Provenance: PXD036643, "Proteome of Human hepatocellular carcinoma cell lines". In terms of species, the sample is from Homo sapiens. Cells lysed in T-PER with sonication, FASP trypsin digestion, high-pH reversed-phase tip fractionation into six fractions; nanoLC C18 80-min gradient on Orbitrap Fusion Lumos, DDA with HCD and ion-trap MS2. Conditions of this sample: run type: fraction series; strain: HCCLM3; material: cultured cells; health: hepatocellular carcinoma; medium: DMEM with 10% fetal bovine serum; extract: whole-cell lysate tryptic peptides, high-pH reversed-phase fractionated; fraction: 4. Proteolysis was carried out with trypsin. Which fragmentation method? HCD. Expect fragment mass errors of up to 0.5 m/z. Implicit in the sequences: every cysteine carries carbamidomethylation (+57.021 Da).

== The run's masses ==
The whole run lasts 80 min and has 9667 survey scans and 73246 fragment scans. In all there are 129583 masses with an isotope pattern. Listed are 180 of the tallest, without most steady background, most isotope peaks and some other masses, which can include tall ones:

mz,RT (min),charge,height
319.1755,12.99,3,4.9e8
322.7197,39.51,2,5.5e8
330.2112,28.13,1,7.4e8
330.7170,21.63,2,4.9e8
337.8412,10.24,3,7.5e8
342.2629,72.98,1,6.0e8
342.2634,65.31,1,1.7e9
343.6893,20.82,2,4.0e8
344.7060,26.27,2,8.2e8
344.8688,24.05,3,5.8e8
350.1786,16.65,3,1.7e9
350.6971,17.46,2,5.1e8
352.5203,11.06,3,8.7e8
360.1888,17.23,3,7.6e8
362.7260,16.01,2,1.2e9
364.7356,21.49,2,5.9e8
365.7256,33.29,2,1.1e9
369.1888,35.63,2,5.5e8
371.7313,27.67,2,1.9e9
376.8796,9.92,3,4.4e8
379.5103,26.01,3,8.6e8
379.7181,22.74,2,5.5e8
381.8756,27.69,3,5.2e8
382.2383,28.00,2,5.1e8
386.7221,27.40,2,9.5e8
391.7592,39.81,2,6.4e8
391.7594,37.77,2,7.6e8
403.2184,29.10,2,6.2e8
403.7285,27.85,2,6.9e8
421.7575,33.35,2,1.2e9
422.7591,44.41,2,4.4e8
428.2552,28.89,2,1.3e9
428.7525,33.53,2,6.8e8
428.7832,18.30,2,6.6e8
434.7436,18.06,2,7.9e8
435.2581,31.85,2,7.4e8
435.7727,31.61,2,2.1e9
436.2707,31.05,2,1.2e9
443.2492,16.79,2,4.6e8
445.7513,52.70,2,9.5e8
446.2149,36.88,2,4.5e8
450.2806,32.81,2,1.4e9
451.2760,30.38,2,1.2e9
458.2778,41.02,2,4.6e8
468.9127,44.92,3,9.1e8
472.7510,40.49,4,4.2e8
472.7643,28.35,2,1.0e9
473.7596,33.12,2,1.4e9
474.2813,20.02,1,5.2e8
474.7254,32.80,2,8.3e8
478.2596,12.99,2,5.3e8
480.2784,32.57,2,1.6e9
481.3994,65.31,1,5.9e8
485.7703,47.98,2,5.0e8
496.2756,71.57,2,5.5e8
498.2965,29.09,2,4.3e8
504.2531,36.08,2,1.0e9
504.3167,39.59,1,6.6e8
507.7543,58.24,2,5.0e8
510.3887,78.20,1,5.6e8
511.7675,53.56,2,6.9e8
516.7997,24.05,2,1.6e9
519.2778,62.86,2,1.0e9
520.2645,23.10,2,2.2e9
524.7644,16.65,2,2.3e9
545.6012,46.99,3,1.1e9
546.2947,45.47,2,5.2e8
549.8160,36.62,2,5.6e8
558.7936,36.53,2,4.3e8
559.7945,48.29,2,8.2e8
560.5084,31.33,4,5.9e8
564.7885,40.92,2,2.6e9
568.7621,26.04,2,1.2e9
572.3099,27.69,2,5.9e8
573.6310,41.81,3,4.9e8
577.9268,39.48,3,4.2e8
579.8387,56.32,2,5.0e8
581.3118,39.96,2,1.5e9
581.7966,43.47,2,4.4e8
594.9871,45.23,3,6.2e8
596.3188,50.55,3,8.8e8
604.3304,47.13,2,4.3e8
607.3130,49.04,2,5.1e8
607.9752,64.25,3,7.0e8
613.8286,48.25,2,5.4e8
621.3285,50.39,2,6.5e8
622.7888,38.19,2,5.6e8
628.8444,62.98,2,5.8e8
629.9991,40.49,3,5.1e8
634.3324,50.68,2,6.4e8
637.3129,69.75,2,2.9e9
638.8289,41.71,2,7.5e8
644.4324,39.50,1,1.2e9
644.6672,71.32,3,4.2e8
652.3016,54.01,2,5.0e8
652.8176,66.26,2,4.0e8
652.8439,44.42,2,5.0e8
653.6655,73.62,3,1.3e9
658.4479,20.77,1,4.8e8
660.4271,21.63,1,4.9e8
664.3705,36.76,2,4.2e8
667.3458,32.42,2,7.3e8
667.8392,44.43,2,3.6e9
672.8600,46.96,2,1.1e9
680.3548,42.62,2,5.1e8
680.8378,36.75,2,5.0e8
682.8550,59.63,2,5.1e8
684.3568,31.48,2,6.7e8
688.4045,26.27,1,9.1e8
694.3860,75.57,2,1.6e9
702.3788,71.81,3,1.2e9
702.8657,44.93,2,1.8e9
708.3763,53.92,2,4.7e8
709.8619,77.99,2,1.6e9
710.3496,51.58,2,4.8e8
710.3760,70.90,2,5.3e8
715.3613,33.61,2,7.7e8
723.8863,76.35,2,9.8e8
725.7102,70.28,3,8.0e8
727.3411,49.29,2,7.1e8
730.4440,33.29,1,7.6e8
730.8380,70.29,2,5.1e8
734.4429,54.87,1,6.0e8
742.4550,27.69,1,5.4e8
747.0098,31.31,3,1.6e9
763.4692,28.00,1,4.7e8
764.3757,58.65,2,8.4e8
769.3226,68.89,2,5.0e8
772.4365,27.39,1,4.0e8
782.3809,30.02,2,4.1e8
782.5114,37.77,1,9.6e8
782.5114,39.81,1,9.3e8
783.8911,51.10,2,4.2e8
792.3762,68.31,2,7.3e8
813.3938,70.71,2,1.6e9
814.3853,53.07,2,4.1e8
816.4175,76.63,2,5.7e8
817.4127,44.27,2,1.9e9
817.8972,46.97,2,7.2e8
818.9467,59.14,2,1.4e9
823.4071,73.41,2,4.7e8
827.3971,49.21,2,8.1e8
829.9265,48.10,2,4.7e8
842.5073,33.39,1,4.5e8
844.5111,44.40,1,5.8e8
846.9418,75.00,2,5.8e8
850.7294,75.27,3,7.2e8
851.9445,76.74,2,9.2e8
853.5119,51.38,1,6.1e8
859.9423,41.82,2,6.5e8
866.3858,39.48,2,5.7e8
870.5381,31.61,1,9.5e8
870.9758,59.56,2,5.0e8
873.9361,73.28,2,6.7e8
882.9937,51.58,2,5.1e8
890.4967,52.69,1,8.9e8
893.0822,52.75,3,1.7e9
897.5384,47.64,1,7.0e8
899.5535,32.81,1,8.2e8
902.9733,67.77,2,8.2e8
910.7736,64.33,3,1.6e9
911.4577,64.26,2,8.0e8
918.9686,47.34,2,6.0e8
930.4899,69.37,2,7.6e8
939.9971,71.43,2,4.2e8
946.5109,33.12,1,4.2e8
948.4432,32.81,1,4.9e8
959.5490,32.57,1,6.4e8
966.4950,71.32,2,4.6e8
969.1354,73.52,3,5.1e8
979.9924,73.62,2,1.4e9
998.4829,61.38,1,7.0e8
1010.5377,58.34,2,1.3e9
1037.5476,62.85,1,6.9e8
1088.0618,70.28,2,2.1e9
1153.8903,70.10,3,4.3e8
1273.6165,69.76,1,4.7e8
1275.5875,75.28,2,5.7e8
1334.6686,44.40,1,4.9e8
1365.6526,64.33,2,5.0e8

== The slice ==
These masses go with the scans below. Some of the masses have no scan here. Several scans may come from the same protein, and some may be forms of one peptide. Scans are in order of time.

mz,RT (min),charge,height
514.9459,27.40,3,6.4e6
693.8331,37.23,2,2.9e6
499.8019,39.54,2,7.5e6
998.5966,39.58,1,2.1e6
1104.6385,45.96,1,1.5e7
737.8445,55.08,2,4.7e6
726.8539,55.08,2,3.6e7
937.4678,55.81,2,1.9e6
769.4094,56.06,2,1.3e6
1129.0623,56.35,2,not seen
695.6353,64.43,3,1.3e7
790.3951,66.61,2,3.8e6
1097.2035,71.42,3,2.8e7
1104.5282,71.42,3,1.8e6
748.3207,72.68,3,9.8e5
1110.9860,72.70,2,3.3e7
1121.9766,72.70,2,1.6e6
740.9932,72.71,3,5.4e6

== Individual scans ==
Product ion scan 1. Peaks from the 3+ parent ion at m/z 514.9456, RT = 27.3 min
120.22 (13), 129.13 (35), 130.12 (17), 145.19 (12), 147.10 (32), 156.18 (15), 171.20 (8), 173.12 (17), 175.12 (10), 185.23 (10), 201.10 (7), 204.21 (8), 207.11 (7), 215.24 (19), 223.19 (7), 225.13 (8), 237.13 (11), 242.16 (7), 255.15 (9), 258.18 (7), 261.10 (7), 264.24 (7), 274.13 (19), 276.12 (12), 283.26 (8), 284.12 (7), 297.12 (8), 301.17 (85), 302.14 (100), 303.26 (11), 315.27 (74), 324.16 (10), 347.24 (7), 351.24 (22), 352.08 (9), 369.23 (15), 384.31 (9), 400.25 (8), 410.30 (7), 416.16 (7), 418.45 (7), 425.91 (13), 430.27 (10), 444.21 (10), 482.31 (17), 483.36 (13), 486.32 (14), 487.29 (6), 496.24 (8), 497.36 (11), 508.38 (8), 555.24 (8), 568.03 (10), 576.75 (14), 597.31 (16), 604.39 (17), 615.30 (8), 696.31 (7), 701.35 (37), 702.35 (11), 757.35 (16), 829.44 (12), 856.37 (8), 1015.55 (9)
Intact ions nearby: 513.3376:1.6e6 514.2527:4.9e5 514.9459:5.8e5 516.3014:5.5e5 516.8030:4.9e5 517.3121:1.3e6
First choice: GSFVHSVKPGSLAEK
Est. probability: 99%
Identified fragments:
129.13: y1-H2O
145.19: b2
147.10: y1
258.18: y2-H2O
264.24: a3
274.13: b3-H2O or y5++
276.12: y2
347.24: y3
351.24: y7++
496.24: y14+++
508.38: y10++
576.75: y11++
597.31: b6-H2O
604.39: y6
615.30: b6
696.31: b7-H2O
701.35: y7
702.35: y7 M+1
829.44: y8
1015.55: y10

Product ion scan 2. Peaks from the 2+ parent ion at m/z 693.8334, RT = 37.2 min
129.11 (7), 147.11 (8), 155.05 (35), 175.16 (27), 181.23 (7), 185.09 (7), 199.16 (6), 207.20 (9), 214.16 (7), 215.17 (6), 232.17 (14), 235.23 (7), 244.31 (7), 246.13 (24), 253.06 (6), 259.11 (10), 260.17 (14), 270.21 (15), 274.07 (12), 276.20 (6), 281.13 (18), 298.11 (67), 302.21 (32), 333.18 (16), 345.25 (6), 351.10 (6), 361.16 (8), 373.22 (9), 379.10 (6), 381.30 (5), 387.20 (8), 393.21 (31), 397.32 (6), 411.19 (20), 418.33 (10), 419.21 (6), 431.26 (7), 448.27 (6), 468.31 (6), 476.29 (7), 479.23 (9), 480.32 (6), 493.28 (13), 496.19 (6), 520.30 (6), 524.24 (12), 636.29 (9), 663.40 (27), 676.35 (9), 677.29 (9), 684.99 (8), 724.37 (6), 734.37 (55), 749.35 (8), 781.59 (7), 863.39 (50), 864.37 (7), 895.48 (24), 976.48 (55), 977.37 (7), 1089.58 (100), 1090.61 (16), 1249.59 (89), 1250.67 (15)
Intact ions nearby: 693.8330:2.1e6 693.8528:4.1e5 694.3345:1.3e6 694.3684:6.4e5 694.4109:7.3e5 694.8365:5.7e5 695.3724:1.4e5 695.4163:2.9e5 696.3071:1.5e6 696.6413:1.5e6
First choice: HCLLEAGIGCTR
Est. probability: 99%
Identified fragments:
175.16: y1
259.11: y2-NH3
270.21: a2
276.20: y2
298.11: b2
393.21: b3-H2O
411.19: b3
493.28: y4
496.19: a4
524.24: b4
636.29: b5-NH3
663.40: y6
684.99: p-H2O++
724.37: b6
734.37: y7
863.39: y8
864.37: y8 M+1
976.48: y9
977.37: y9 M+1
1089.58: y10
1090.61: y10 M+1
1249.59: y11
1250.67: y11 M+1

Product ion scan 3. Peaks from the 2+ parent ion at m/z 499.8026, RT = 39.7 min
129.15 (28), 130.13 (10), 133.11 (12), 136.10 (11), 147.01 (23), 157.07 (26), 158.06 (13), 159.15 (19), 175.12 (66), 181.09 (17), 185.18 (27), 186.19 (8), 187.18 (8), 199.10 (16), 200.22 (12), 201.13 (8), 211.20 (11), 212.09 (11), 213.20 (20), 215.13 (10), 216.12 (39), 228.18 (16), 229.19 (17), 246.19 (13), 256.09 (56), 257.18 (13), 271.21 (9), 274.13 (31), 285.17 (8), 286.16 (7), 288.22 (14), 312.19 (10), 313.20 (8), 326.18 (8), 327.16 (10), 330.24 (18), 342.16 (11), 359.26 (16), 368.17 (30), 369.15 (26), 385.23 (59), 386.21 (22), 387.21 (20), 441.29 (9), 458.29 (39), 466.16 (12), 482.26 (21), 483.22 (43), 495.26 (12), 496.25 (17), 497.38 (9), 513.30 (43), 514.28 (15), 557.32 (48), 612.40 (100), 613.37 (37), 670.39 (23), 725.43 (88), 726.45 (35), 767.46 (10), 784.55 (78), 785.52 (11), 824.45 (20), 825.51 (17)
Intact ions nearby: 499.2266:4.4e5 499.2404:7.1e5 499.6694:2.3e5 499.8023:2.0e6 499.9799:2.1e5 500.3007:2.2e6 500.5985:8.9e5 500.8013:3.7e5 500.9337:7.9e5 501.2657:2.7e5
First choice: SSVLVQPLR
Est. probability: 99%
Identified fragments:
147.01: a2
157.07: b2-H2O or y1-H2O
175.12: y1
246.19: a3
256.09: b3-H2O
271.21: y2-NH3
274.13: b3
288.22: y2
359.26: a4
368.17: y3-NH3
385.23: y3
386.21: y3 M+1
496.25: y4-NH3
513.30: y4
514.28: y4 M+1
612.40: y5
613.37: y5 M+1
725.43: y6
726.45: y6 M+1
824.45: b8 or y7

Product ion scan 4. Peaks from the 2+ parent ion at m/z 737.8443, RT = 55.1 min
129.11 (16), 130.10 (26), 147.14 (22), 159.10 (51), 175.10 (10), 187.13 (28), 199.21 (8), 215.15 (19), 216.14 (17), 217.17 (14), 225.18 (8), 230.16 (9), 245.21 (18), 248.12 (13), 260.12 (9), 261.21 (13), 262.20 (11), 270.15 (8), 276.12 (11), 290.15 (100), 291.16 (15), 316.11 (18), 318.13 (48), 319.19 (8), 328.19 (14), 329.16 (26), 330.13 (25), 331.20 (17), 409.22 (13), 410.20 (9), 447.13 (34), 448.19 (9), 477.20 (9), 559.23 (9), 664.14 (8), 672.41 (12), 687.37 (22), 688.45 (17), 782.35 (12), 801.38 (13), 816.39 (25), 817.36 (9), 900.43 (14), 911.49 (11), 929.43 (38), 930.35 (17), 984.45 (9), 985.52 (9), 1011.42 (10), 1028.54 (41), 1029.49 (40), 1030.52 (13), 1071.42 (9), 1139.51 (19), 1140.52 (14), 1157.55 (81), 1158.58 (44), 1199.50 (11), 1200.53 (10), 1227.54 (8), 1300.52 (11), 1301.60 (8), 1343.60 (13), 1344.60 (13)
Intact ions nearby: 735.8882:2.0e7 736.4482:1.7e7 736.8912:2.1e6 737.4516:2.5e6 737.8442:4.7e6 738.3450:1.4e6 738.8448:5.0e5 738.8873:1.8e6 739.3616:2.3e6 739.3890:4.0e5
First choice: MWEVLESTTQTK plus a sodium ion in place of a proton (+21.982 Da), site not determined
Est. probability: 90%
Identified fragments:
129.11: y1-H2O
130.10: y1-NH3
147.14: y1
159.10: W immonium
230.16: y2-H2O
248.12: y2
290.15: a2
318.13: b2
447.13: b3
448.19: b3 M+1
477.20: y4
672.41: y11++
782.35: a6
816.39: y7
817.36: y7 M+1
911.49: y8-H2O
929.43: y8
930.35: y8 M+1
1028.54: y9
1139.51: y10-H2O
1157.55: y10
1158.58: y10 M+1
1199.50: a10
1227.54: b10
1343.60: y11
1344.60: y11 M+1

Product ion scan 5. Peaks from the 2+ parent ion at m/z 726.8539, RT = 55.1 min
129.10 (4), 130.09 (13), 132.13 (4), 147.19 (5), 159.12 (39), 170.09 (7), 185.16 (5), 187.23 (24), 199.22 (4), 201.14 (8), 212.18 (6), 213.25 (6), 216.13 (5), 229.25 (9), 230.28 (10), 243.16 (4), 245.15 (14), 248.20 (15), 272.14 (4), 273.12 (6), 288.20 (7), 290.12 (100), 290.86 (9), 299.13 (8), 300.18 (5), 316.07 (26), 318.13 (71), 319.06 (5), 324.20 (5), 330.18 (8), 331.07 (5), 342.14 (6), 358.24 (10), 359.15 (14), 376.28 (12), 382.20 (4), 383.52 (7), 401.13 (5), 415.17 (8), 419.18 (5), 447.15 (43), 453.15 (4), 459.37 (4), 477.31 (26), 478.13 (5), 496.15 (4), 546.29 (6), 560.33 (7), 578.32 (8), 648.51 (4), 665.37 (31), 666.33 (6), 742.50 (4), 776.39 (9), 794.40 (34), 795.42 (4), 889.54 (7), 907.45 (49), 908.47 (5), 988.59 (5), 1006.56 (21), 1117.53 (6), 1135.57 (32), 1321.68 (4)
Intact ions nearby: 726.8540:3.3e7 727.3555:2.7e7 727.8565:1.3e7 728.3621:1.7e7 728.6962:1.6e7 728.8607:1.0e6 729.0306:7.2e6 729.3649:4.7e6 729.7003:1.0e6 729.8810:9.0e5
Against scan 4, this peptide measures about 21.98 Da lighter. Recurring here: scan 4's b2, b3, y1, y2 and y4. Moved by the same mass: that scan's y7 to 794.40, y8 to 907.45, y9 to 1006.56, y10 to 1135.57, y11 to 1321.68.
First choice: MWEVLESTTQTK
Est. probability: 99%
Identified fragments:
129.10: y1-H2O
130.09: y1-NH3
147.19: y1
159.12: W immonium
248.20: y2
290.12: a2
318.13: b2
358.24: y3-H2O
359.15: y3-NH3
376.28: y3
419.18: a3
447.15: b3
477.31: y4
478.13: y4 M+1
546.29: b4
560.33: y5-H2O
578.32: y5
665.37: y6
666.33: y6 M+1
776.39: y7-H2O
794.40: y7
795.42: y7 M+1
889.54: y8-H2O
907.45: y8
908.47: y8 M+1
988.59: y9-H2O
1006.56: y9
1117.53: y10-H2O
1135.57: y10
1321.68: y11

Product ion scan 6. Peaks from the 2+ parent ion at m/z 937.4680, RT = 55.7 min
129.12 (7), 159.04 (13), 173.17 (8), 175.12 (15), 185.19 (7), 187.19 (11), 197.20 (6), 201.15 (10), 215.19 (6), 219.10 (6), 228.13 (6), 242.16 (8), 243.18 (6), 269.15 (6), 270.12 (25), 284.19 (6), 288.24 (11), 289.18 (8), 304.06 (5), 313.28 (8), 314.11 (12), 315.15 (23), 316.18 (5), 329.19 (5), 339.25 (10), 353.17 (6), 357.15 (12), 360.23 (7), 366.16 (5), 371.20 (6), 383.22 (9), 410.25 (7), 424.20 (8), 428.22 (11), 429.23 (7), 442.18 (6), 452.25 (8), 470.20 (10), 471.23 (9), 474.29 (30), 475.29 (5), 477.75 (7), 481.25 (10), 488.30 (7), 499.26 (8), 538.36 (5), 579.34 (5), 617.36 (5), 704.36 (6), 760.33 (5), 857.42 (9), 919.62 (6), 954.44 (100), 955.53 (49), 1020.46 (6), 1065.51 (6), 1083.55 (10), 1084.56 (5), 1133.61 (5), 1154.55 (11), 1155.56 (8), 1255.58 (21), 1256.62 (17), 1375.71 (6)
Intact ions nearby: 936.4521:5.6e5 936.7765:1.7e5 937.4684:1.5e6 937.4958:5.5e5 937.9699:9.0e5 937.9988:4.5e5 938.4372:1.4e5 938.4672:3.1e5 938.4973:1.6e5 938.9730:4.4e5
First choice: SSIMSITAEPPGNDSIVR
Est. probability: 99%
Identified fragments:
175.12: y1 or b2
270.12: b3-H2O
288.24: b3
474.29: y4
475.29: y4 M+1
477.75: y9++
488.30: b5-H2O
760.33: y7
857.42: y8
954.44: y9
955.53: y9 M+1
1065.51: y10-H2O
1083.55: y10
1084.56: y10 M+1
1154.55: y11
1155.56: y11 M+1
1255.58: y12
1256.62: y12 M+1

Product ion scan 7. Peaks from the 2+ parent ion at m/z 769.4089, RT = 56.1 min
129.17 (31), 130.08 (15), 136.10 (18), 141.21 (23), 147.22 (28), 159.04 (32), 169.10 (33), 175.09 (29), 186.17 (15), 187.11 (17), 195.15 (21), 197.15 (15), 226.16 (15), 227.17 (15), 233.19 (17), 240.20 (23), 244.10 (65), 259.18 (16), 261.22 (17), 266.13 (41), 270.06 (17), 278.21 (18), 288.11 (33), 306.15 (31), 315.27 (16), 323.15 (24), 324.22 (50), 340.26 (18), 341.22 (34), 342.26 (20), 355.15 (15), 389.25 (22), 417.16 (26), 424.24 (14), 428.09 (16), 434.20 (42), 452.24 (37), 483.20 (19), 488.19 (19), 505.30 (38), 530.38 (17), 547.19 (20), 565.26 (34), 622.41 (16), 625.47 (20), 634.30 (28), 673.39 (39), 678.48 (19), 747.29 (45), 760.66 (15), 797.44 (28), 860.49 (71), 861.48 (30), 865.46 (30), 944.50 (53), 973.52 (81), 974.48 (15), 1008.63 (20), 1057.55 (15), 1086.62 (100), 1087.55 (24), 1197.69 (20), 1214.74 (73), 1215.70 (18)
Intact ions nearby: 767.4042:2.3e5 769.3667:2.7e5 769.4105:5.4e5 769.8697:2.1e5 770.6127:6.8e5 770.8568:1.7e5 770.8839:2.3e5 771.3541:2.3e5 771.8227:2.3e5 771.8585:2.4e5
First choice: EGHQLLLLEGCIR
Est. probability: 99%
Identified fragments:
159.04: a2
169.10: b2-H2O
175.09: y1
187.11: b2
288.11: y2
306.15: b3-H2O
324.22: b3
424.24: a4
434.20: b4-H2O
452.24: b4
488.19: y4-NH3
505.30: y4
547.19: b5-H2O
565.26: b5
634.30: y5
678.48: b6
747.29: y6
760.66: p-H2O++
860.49: y7
861.48: y7 M+1
973.52: y8
974.48: y8 M+1
1086.62: y9
1087.55: y9 M+1
1197.69: y10-NH3
1214.74: y10
1215.70: y10 M+1

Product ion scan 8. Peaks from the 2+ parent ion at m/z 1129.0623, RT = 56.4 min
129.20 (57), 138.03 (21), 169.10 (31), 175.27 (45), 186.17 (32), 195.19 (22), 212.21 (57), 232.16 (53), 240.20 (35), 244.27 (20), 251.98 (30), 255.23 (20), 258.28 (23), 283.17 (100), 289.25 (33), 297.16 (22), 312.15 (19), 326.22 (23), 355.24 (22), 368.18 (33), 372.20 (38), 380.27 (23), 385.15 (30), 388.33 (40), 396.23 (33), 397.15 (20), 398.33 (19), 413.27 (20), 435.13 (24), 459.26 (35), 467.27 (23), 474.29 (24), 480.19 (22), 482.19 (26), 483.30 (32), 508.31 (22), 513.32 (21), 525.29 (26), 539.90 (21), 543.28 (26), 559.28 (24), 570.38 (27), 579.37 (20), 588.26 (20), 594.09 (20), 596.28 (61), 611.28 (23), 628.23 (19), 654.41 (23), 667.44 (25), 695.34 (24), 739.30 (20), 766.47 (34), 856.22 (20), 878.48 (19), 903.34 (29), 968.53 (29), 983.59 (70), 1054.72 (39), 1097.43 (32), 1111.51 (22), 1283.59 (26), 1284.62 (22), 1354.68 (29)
First choice: EKNPNAFECIAPANIEAVAAK
Est. probability: 90%
Identified fragments:
129.20: y1-H2O
240.20: b2-H2O
258.28: b2
289.25: y3
355.24: b3-NH3
372.20: b3
388.33: y4
459.26: y5
570.38: y6-H2O
588.26: y6
654.41: b6
983.59: y10
1054.72: y11
1354.68: b12-NH3

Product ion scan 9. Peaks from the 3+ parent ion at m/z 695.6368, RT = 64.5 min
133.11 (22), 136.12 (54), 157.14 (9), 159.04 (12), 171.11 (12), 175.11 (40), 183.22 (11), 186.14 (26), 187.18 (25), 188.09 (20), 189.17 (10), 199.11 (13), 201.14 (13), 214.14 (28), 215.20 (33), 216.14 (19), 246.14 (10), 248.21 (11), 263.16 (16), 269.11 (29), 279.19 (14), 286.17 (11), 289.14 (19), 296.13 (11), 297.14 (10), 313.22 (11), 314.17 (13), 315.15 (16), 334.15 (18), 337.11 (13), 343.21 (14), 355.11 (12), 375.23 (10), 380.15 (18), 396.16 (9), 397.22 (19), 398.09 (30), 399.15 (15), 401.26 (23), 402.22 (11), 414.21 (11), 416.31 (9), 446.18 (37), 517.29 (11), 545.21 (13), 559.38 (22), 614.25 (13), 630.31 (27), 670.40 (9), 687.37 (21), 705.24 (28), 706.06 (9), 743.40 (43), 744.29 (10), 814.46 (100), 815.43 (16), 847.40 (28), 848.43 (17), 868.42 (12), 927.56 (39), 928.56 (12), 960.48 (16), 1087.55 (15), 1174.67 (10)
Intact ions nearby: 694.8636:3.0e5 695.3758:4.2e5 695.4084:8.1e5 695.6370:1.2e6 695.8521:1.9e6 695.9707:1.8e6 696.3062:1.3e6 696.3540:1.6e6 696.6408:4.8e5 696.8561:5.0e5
First choice: HMEFCYQELCQLAAER
Est. probability: 99%
Identified fragments:
136.12: Y immonium
157.14: y1-H2O
175.11: y1
269.11: b2
286.17: y2-H2O
375.23: y3
380.15: b3-H2O
398.09: b3
446.18: y4
545.21: b4
559.38: y5
687.37: y6
705.24: b5
706.06: b5 M+1
847.40: y7
848.43: y7 M+1
868.42: b6
960.48: y8

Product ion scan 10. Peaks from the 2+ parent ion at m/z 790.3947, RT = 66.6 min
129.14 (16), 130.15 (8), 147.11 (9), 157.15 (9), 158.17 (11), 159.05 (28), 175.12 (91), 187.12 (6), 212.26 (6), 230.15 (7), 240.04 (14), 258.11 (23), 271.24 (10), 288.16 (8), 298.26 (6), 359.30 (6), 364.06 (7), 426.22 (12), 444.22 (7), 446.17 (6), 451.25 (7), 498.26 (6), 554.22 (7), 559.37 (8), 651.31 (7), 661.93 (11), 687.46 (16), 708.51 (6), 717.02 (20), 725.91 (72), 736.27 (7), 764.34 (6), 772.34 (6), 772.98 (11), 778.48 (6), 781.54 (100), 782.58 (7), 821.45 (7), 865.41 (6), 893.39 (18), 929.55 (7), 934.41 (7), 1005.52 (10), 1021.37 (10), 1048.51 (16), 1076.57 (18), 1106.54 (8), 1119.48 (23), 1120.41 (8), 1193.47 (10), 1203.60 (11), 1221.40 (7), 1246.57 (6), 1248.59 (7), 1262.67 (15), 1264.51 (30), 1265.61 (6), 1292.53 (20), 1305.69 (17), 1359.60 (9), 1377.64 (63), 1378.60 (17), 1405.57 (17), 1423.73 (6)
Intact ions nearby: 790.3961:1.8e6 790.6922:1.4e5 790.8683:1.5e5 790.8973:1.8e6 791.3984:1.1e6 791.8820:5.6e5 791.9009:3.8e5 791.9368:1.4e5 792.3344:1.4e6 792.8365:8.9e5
First choice: unidentified

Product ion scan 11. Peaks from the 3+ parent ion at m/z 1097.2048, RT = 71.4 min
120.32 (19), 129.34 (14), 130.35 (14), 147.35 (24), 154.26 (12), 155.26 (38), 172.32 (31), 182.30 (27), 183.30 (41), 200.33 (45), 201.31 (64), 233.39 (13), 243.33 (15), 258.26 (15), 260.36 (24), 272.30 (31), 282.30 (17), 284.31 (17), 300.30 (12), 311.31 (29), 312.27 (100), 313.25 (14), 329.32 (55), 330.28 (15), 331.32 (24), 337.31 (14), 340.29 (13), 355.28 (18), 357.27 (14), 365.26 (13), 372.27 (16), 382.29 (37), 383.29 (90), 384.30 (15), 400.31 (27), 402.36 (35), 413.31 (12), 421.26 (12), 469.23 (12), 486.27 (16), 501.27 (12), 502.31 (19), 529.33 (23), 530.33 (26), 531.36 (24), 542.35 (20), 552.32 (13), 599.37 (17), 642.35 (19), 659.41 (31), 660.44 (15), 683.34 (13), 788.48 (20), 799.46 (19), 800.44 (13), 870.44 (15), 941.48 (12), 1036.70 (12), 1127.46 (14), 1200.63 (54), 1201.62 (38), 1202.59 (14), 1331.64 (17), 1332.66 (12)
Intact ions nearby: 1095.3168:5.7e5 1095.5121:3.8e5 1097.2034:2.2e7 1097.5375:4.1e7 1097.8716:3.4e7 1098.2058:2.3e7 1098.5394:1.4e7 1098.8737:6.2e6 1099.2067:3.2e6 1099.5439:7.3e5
First choice: QAEAFLNNQEYVLAHTEMPTTLEGAEAAIK
Est. probability: 99%
Identified fragments:
172.32: a2
200.33: b2
260.36: y2
311.31: b3-H2O
329.32: b3
331.32: y3
372.27: a4
382.29: b4-H2O
400.31: b4
402.36: y4
529.33: b5-H2O
530.33: b5-NH3
531.36: y5
642.35: b6-H2O or y7-NH3
659.41: y7
788.48: y8
870.44: b8-H2O
1036.70: b18-H2O++
1200.63: y12
1201.62: y12 M+1
1331.64: y13
1332.66: y13 M+1

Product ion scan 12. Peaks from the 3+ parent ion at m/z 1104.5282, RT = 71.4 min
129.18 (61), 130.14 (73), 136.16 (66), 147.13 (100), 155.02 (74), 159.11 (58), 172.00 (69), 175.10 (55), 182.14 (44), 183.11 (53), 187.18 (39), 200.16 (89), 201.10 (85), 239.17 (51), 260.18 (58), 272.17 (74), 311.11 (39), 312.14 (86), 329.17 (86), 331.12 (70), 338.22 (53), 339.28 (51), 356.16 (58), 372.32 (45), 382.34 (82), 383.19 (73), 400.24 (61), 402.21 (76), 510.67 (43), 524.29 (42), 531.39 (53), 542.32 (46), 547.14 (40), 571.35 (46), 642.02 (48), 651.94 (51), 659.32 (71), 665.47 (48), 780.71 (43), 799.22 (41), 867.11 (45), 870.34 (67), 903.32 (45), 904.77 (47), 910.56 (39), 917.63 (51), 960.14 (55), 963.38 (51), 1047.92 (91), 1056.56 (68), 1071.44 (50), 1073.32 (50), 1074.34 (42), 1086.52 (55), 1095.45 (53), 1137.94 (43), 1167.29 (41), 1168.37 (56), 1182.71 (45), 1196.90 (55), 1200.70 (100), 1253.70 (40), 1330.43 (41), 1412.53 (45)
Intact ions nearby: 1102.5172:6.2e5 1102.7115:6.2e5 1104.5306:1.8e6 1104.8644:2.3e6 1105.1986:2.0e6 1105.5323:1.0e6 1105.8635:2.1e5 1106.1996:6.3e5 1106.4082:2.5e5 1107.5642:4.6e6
First choice: unidentified

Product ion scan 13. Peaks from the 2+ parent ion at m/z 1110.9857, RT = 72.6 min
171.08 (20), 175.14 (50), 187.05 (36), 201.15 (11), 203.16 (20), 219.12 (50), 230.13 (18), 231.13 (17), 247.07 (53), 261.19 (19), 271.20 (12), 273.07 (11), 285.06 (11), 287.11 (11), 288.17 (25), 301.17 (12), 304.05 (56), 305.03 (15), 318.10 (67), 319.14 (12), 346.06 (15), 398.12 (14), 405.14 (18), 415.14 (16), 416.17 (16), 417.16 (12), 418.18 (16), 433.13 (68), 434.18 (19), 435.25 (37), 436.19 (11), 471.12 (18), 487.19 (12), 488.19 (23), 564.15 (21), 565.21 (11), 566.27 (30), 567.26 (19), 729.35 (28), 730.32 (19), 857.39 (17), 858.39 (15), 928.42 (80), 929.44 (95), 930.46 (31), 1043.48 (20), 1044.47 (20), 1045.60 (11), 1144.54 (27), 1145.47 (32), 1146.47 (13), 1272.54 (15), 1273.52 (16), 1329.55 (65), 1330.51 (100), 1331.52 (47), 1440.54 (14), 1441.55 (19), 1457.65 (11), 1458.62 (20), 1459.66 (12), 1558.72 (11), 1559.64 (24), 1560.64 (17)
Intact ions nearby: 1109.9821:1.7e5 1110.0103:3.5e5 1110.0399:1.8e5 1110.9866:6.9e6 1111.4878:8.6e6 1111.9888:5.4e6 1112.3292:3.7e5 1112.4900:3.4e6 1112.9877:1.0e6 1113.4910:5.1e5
First choice: DMGEMVTQGQTDAQYMFLR
Est. probability: 99%
Identified fragments:
175.14: y1
219.12: a2
247.07: b2
271.20: y2-NH3
288.17: y2
304.05: b3
405.14: a4
415.14: b4-H2O
418.18: y3-NH3
433.13: b4
434.18: b4 M+1
435.25: y3
436.19: y3 M+1
564.15: b5
566.27: y4
729.35: y5
857.39: y6
928.42: y7
1043.48: y8
1144.54: y9
1272.54: y10
1329.55: y11
1457.65: y12
1558.72: y13

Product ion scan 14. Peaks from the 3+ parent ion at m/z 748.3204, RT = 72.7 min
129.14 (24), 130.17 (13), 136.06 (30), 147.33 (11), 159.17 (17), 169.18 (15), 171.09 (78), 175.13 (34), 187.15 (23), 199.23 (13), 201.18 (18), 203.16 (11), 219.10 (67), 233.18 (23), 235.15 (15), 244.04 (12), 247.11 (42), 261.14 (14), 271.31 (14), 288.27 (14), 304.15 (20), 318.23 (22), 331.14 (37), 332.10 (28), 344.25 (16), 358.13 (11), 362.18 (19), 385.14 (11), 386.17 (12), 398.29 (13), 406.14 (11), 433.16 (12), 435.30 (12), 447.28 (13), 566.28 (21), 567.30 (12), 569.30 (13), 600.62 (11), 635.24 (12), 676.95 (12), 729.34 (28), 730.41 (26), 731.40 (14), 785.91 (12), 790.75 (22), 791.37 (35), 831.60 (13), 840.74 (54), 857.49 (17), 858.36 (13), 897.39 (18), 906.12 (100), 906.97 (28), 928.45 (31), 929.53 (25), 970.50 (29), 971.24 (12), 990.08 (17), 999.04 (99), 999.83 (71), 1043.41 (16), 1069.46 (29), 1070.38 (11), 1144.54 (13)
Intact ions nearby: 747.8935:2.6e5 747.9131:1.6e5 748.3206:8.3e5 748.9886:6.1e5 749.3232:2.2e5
First choice: no confident match

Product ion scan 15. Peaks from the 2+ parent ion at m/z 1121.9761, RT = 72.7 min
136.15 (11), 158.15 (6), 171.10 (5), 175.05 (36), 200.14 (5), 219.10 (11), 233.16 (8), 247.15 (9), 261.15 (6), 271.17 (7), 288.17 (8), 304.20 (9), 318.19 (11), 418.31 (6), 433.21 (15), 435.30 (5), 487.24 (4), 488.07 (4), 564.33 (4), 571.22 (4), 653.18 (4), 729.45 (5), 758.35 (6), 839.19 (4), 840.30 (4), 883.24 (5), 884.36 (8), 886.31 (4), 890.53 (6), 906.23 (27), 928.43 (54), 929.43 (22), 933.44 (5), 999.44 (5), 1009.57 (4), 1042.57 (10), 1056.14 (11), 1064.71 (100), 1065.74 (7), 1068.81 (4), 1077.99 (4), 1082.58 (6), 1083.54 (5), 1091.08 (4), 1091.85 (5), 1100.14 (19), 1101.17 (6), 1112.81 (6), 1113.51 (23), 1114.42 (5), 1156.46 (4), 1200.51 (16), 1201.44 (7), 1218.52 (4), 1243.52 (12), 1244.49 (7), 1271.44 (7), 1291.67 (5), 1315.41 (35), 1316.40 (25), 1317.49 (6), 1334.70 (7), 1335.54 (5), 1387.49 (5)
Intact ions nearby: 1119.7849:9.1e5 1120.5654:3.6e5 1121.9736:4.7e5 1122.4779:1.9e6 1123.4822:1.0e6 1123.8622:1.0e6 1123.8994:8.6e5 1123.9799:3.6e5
Relative to scan 13, this peptide measures about 21.98 Da heavier. Shared peaks include that scan's b2, b3, b4, y1, y2, y3, y5 and y7.
First choice: DMGEMVTQGQTDAQYMFLR plus a sodium ion in place of a proton (+21.982 Da), site not determined
Est. probability: 90%
Identified fragments:
136.15: Y immonium
158.15: y1-NH3
175.05: y1
219.10: a2
247.15: b2
271.17: y2-NH3
288.17: y2
304.20: b3
418.31: y3-NH3
433.21: b4
435.30: y3
729.45: y5
906.23: y15++
928.43: y7
929.43: y7 M+1
1064.71: y18++
1315.41: b12
1316.40: b12 M+1

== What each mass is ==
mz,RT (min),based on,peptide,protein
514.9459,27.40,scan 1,GSFVHSVKPGSLAEK,CARD11
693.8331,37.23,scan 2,HCLLEAGIGCTR,CARD11
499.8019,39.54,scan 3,SSVLVQPLR,LARP4
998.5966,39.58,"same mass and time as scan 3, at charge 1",SSVLVQPLR,LARP4
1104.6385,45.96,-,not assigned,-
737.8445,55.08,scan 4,MWEVLESTTQTK with a sodium ion in place of a proton (+21.982 Da); the site is not settled,SPTBN1
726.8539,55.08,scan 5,MWEVLESTTQTK,SPTBN1
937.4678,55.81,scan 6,SSIMSITAEPPGNDSIVR,CARD11
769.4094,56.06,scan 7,EGHQLLLLEGCIR,CARD11
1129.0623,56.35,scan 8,EKNPNAFECIAPANIEAVAAK,CARD11
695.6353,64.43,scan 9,HMEFCYQELCQLAAER,SPTBN1
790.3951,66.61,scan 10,not assigned,-
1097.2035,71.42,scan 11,QAEAFLNNQEYVLAHTEMPTTLEGAEAAIK,SPTBN1
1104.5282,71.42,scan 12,not assigned,-
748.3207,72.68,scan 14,not assigned,-
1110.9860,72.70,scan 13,DMGEMVTQGQTDAQYMFLR,SPTBN1
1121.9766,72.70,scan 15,"DMGEMVTQGQTDAQYMFLR plus a sodium ion in place of a proton (+21.982 Da), site not determined",SPTBN1
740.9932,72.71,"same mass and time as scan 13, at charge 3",DMGEMVTQGQTDAQYMFLR,SPTBN1

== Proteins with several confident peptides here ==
- Scans 1, 2, 6, 7 and 8: 5 peptides of Caspase recruitment domain-containing protein 11 (CARD11, Q9BXL7). These scans cover residues 558-575, 689-703, 708-720, 1028-1048 and 1051-1062 of its 1154 residues.
- Scans 4, 5, 9, 11, 13 and 15: 4 peptides of Spectrin beta chain, non-erythrocytic 1 (SPTBN1, Q01082). These scans cover residues 615-630, 1123-1141, 1180-1209 and 1361-1372 of its 2364 residues.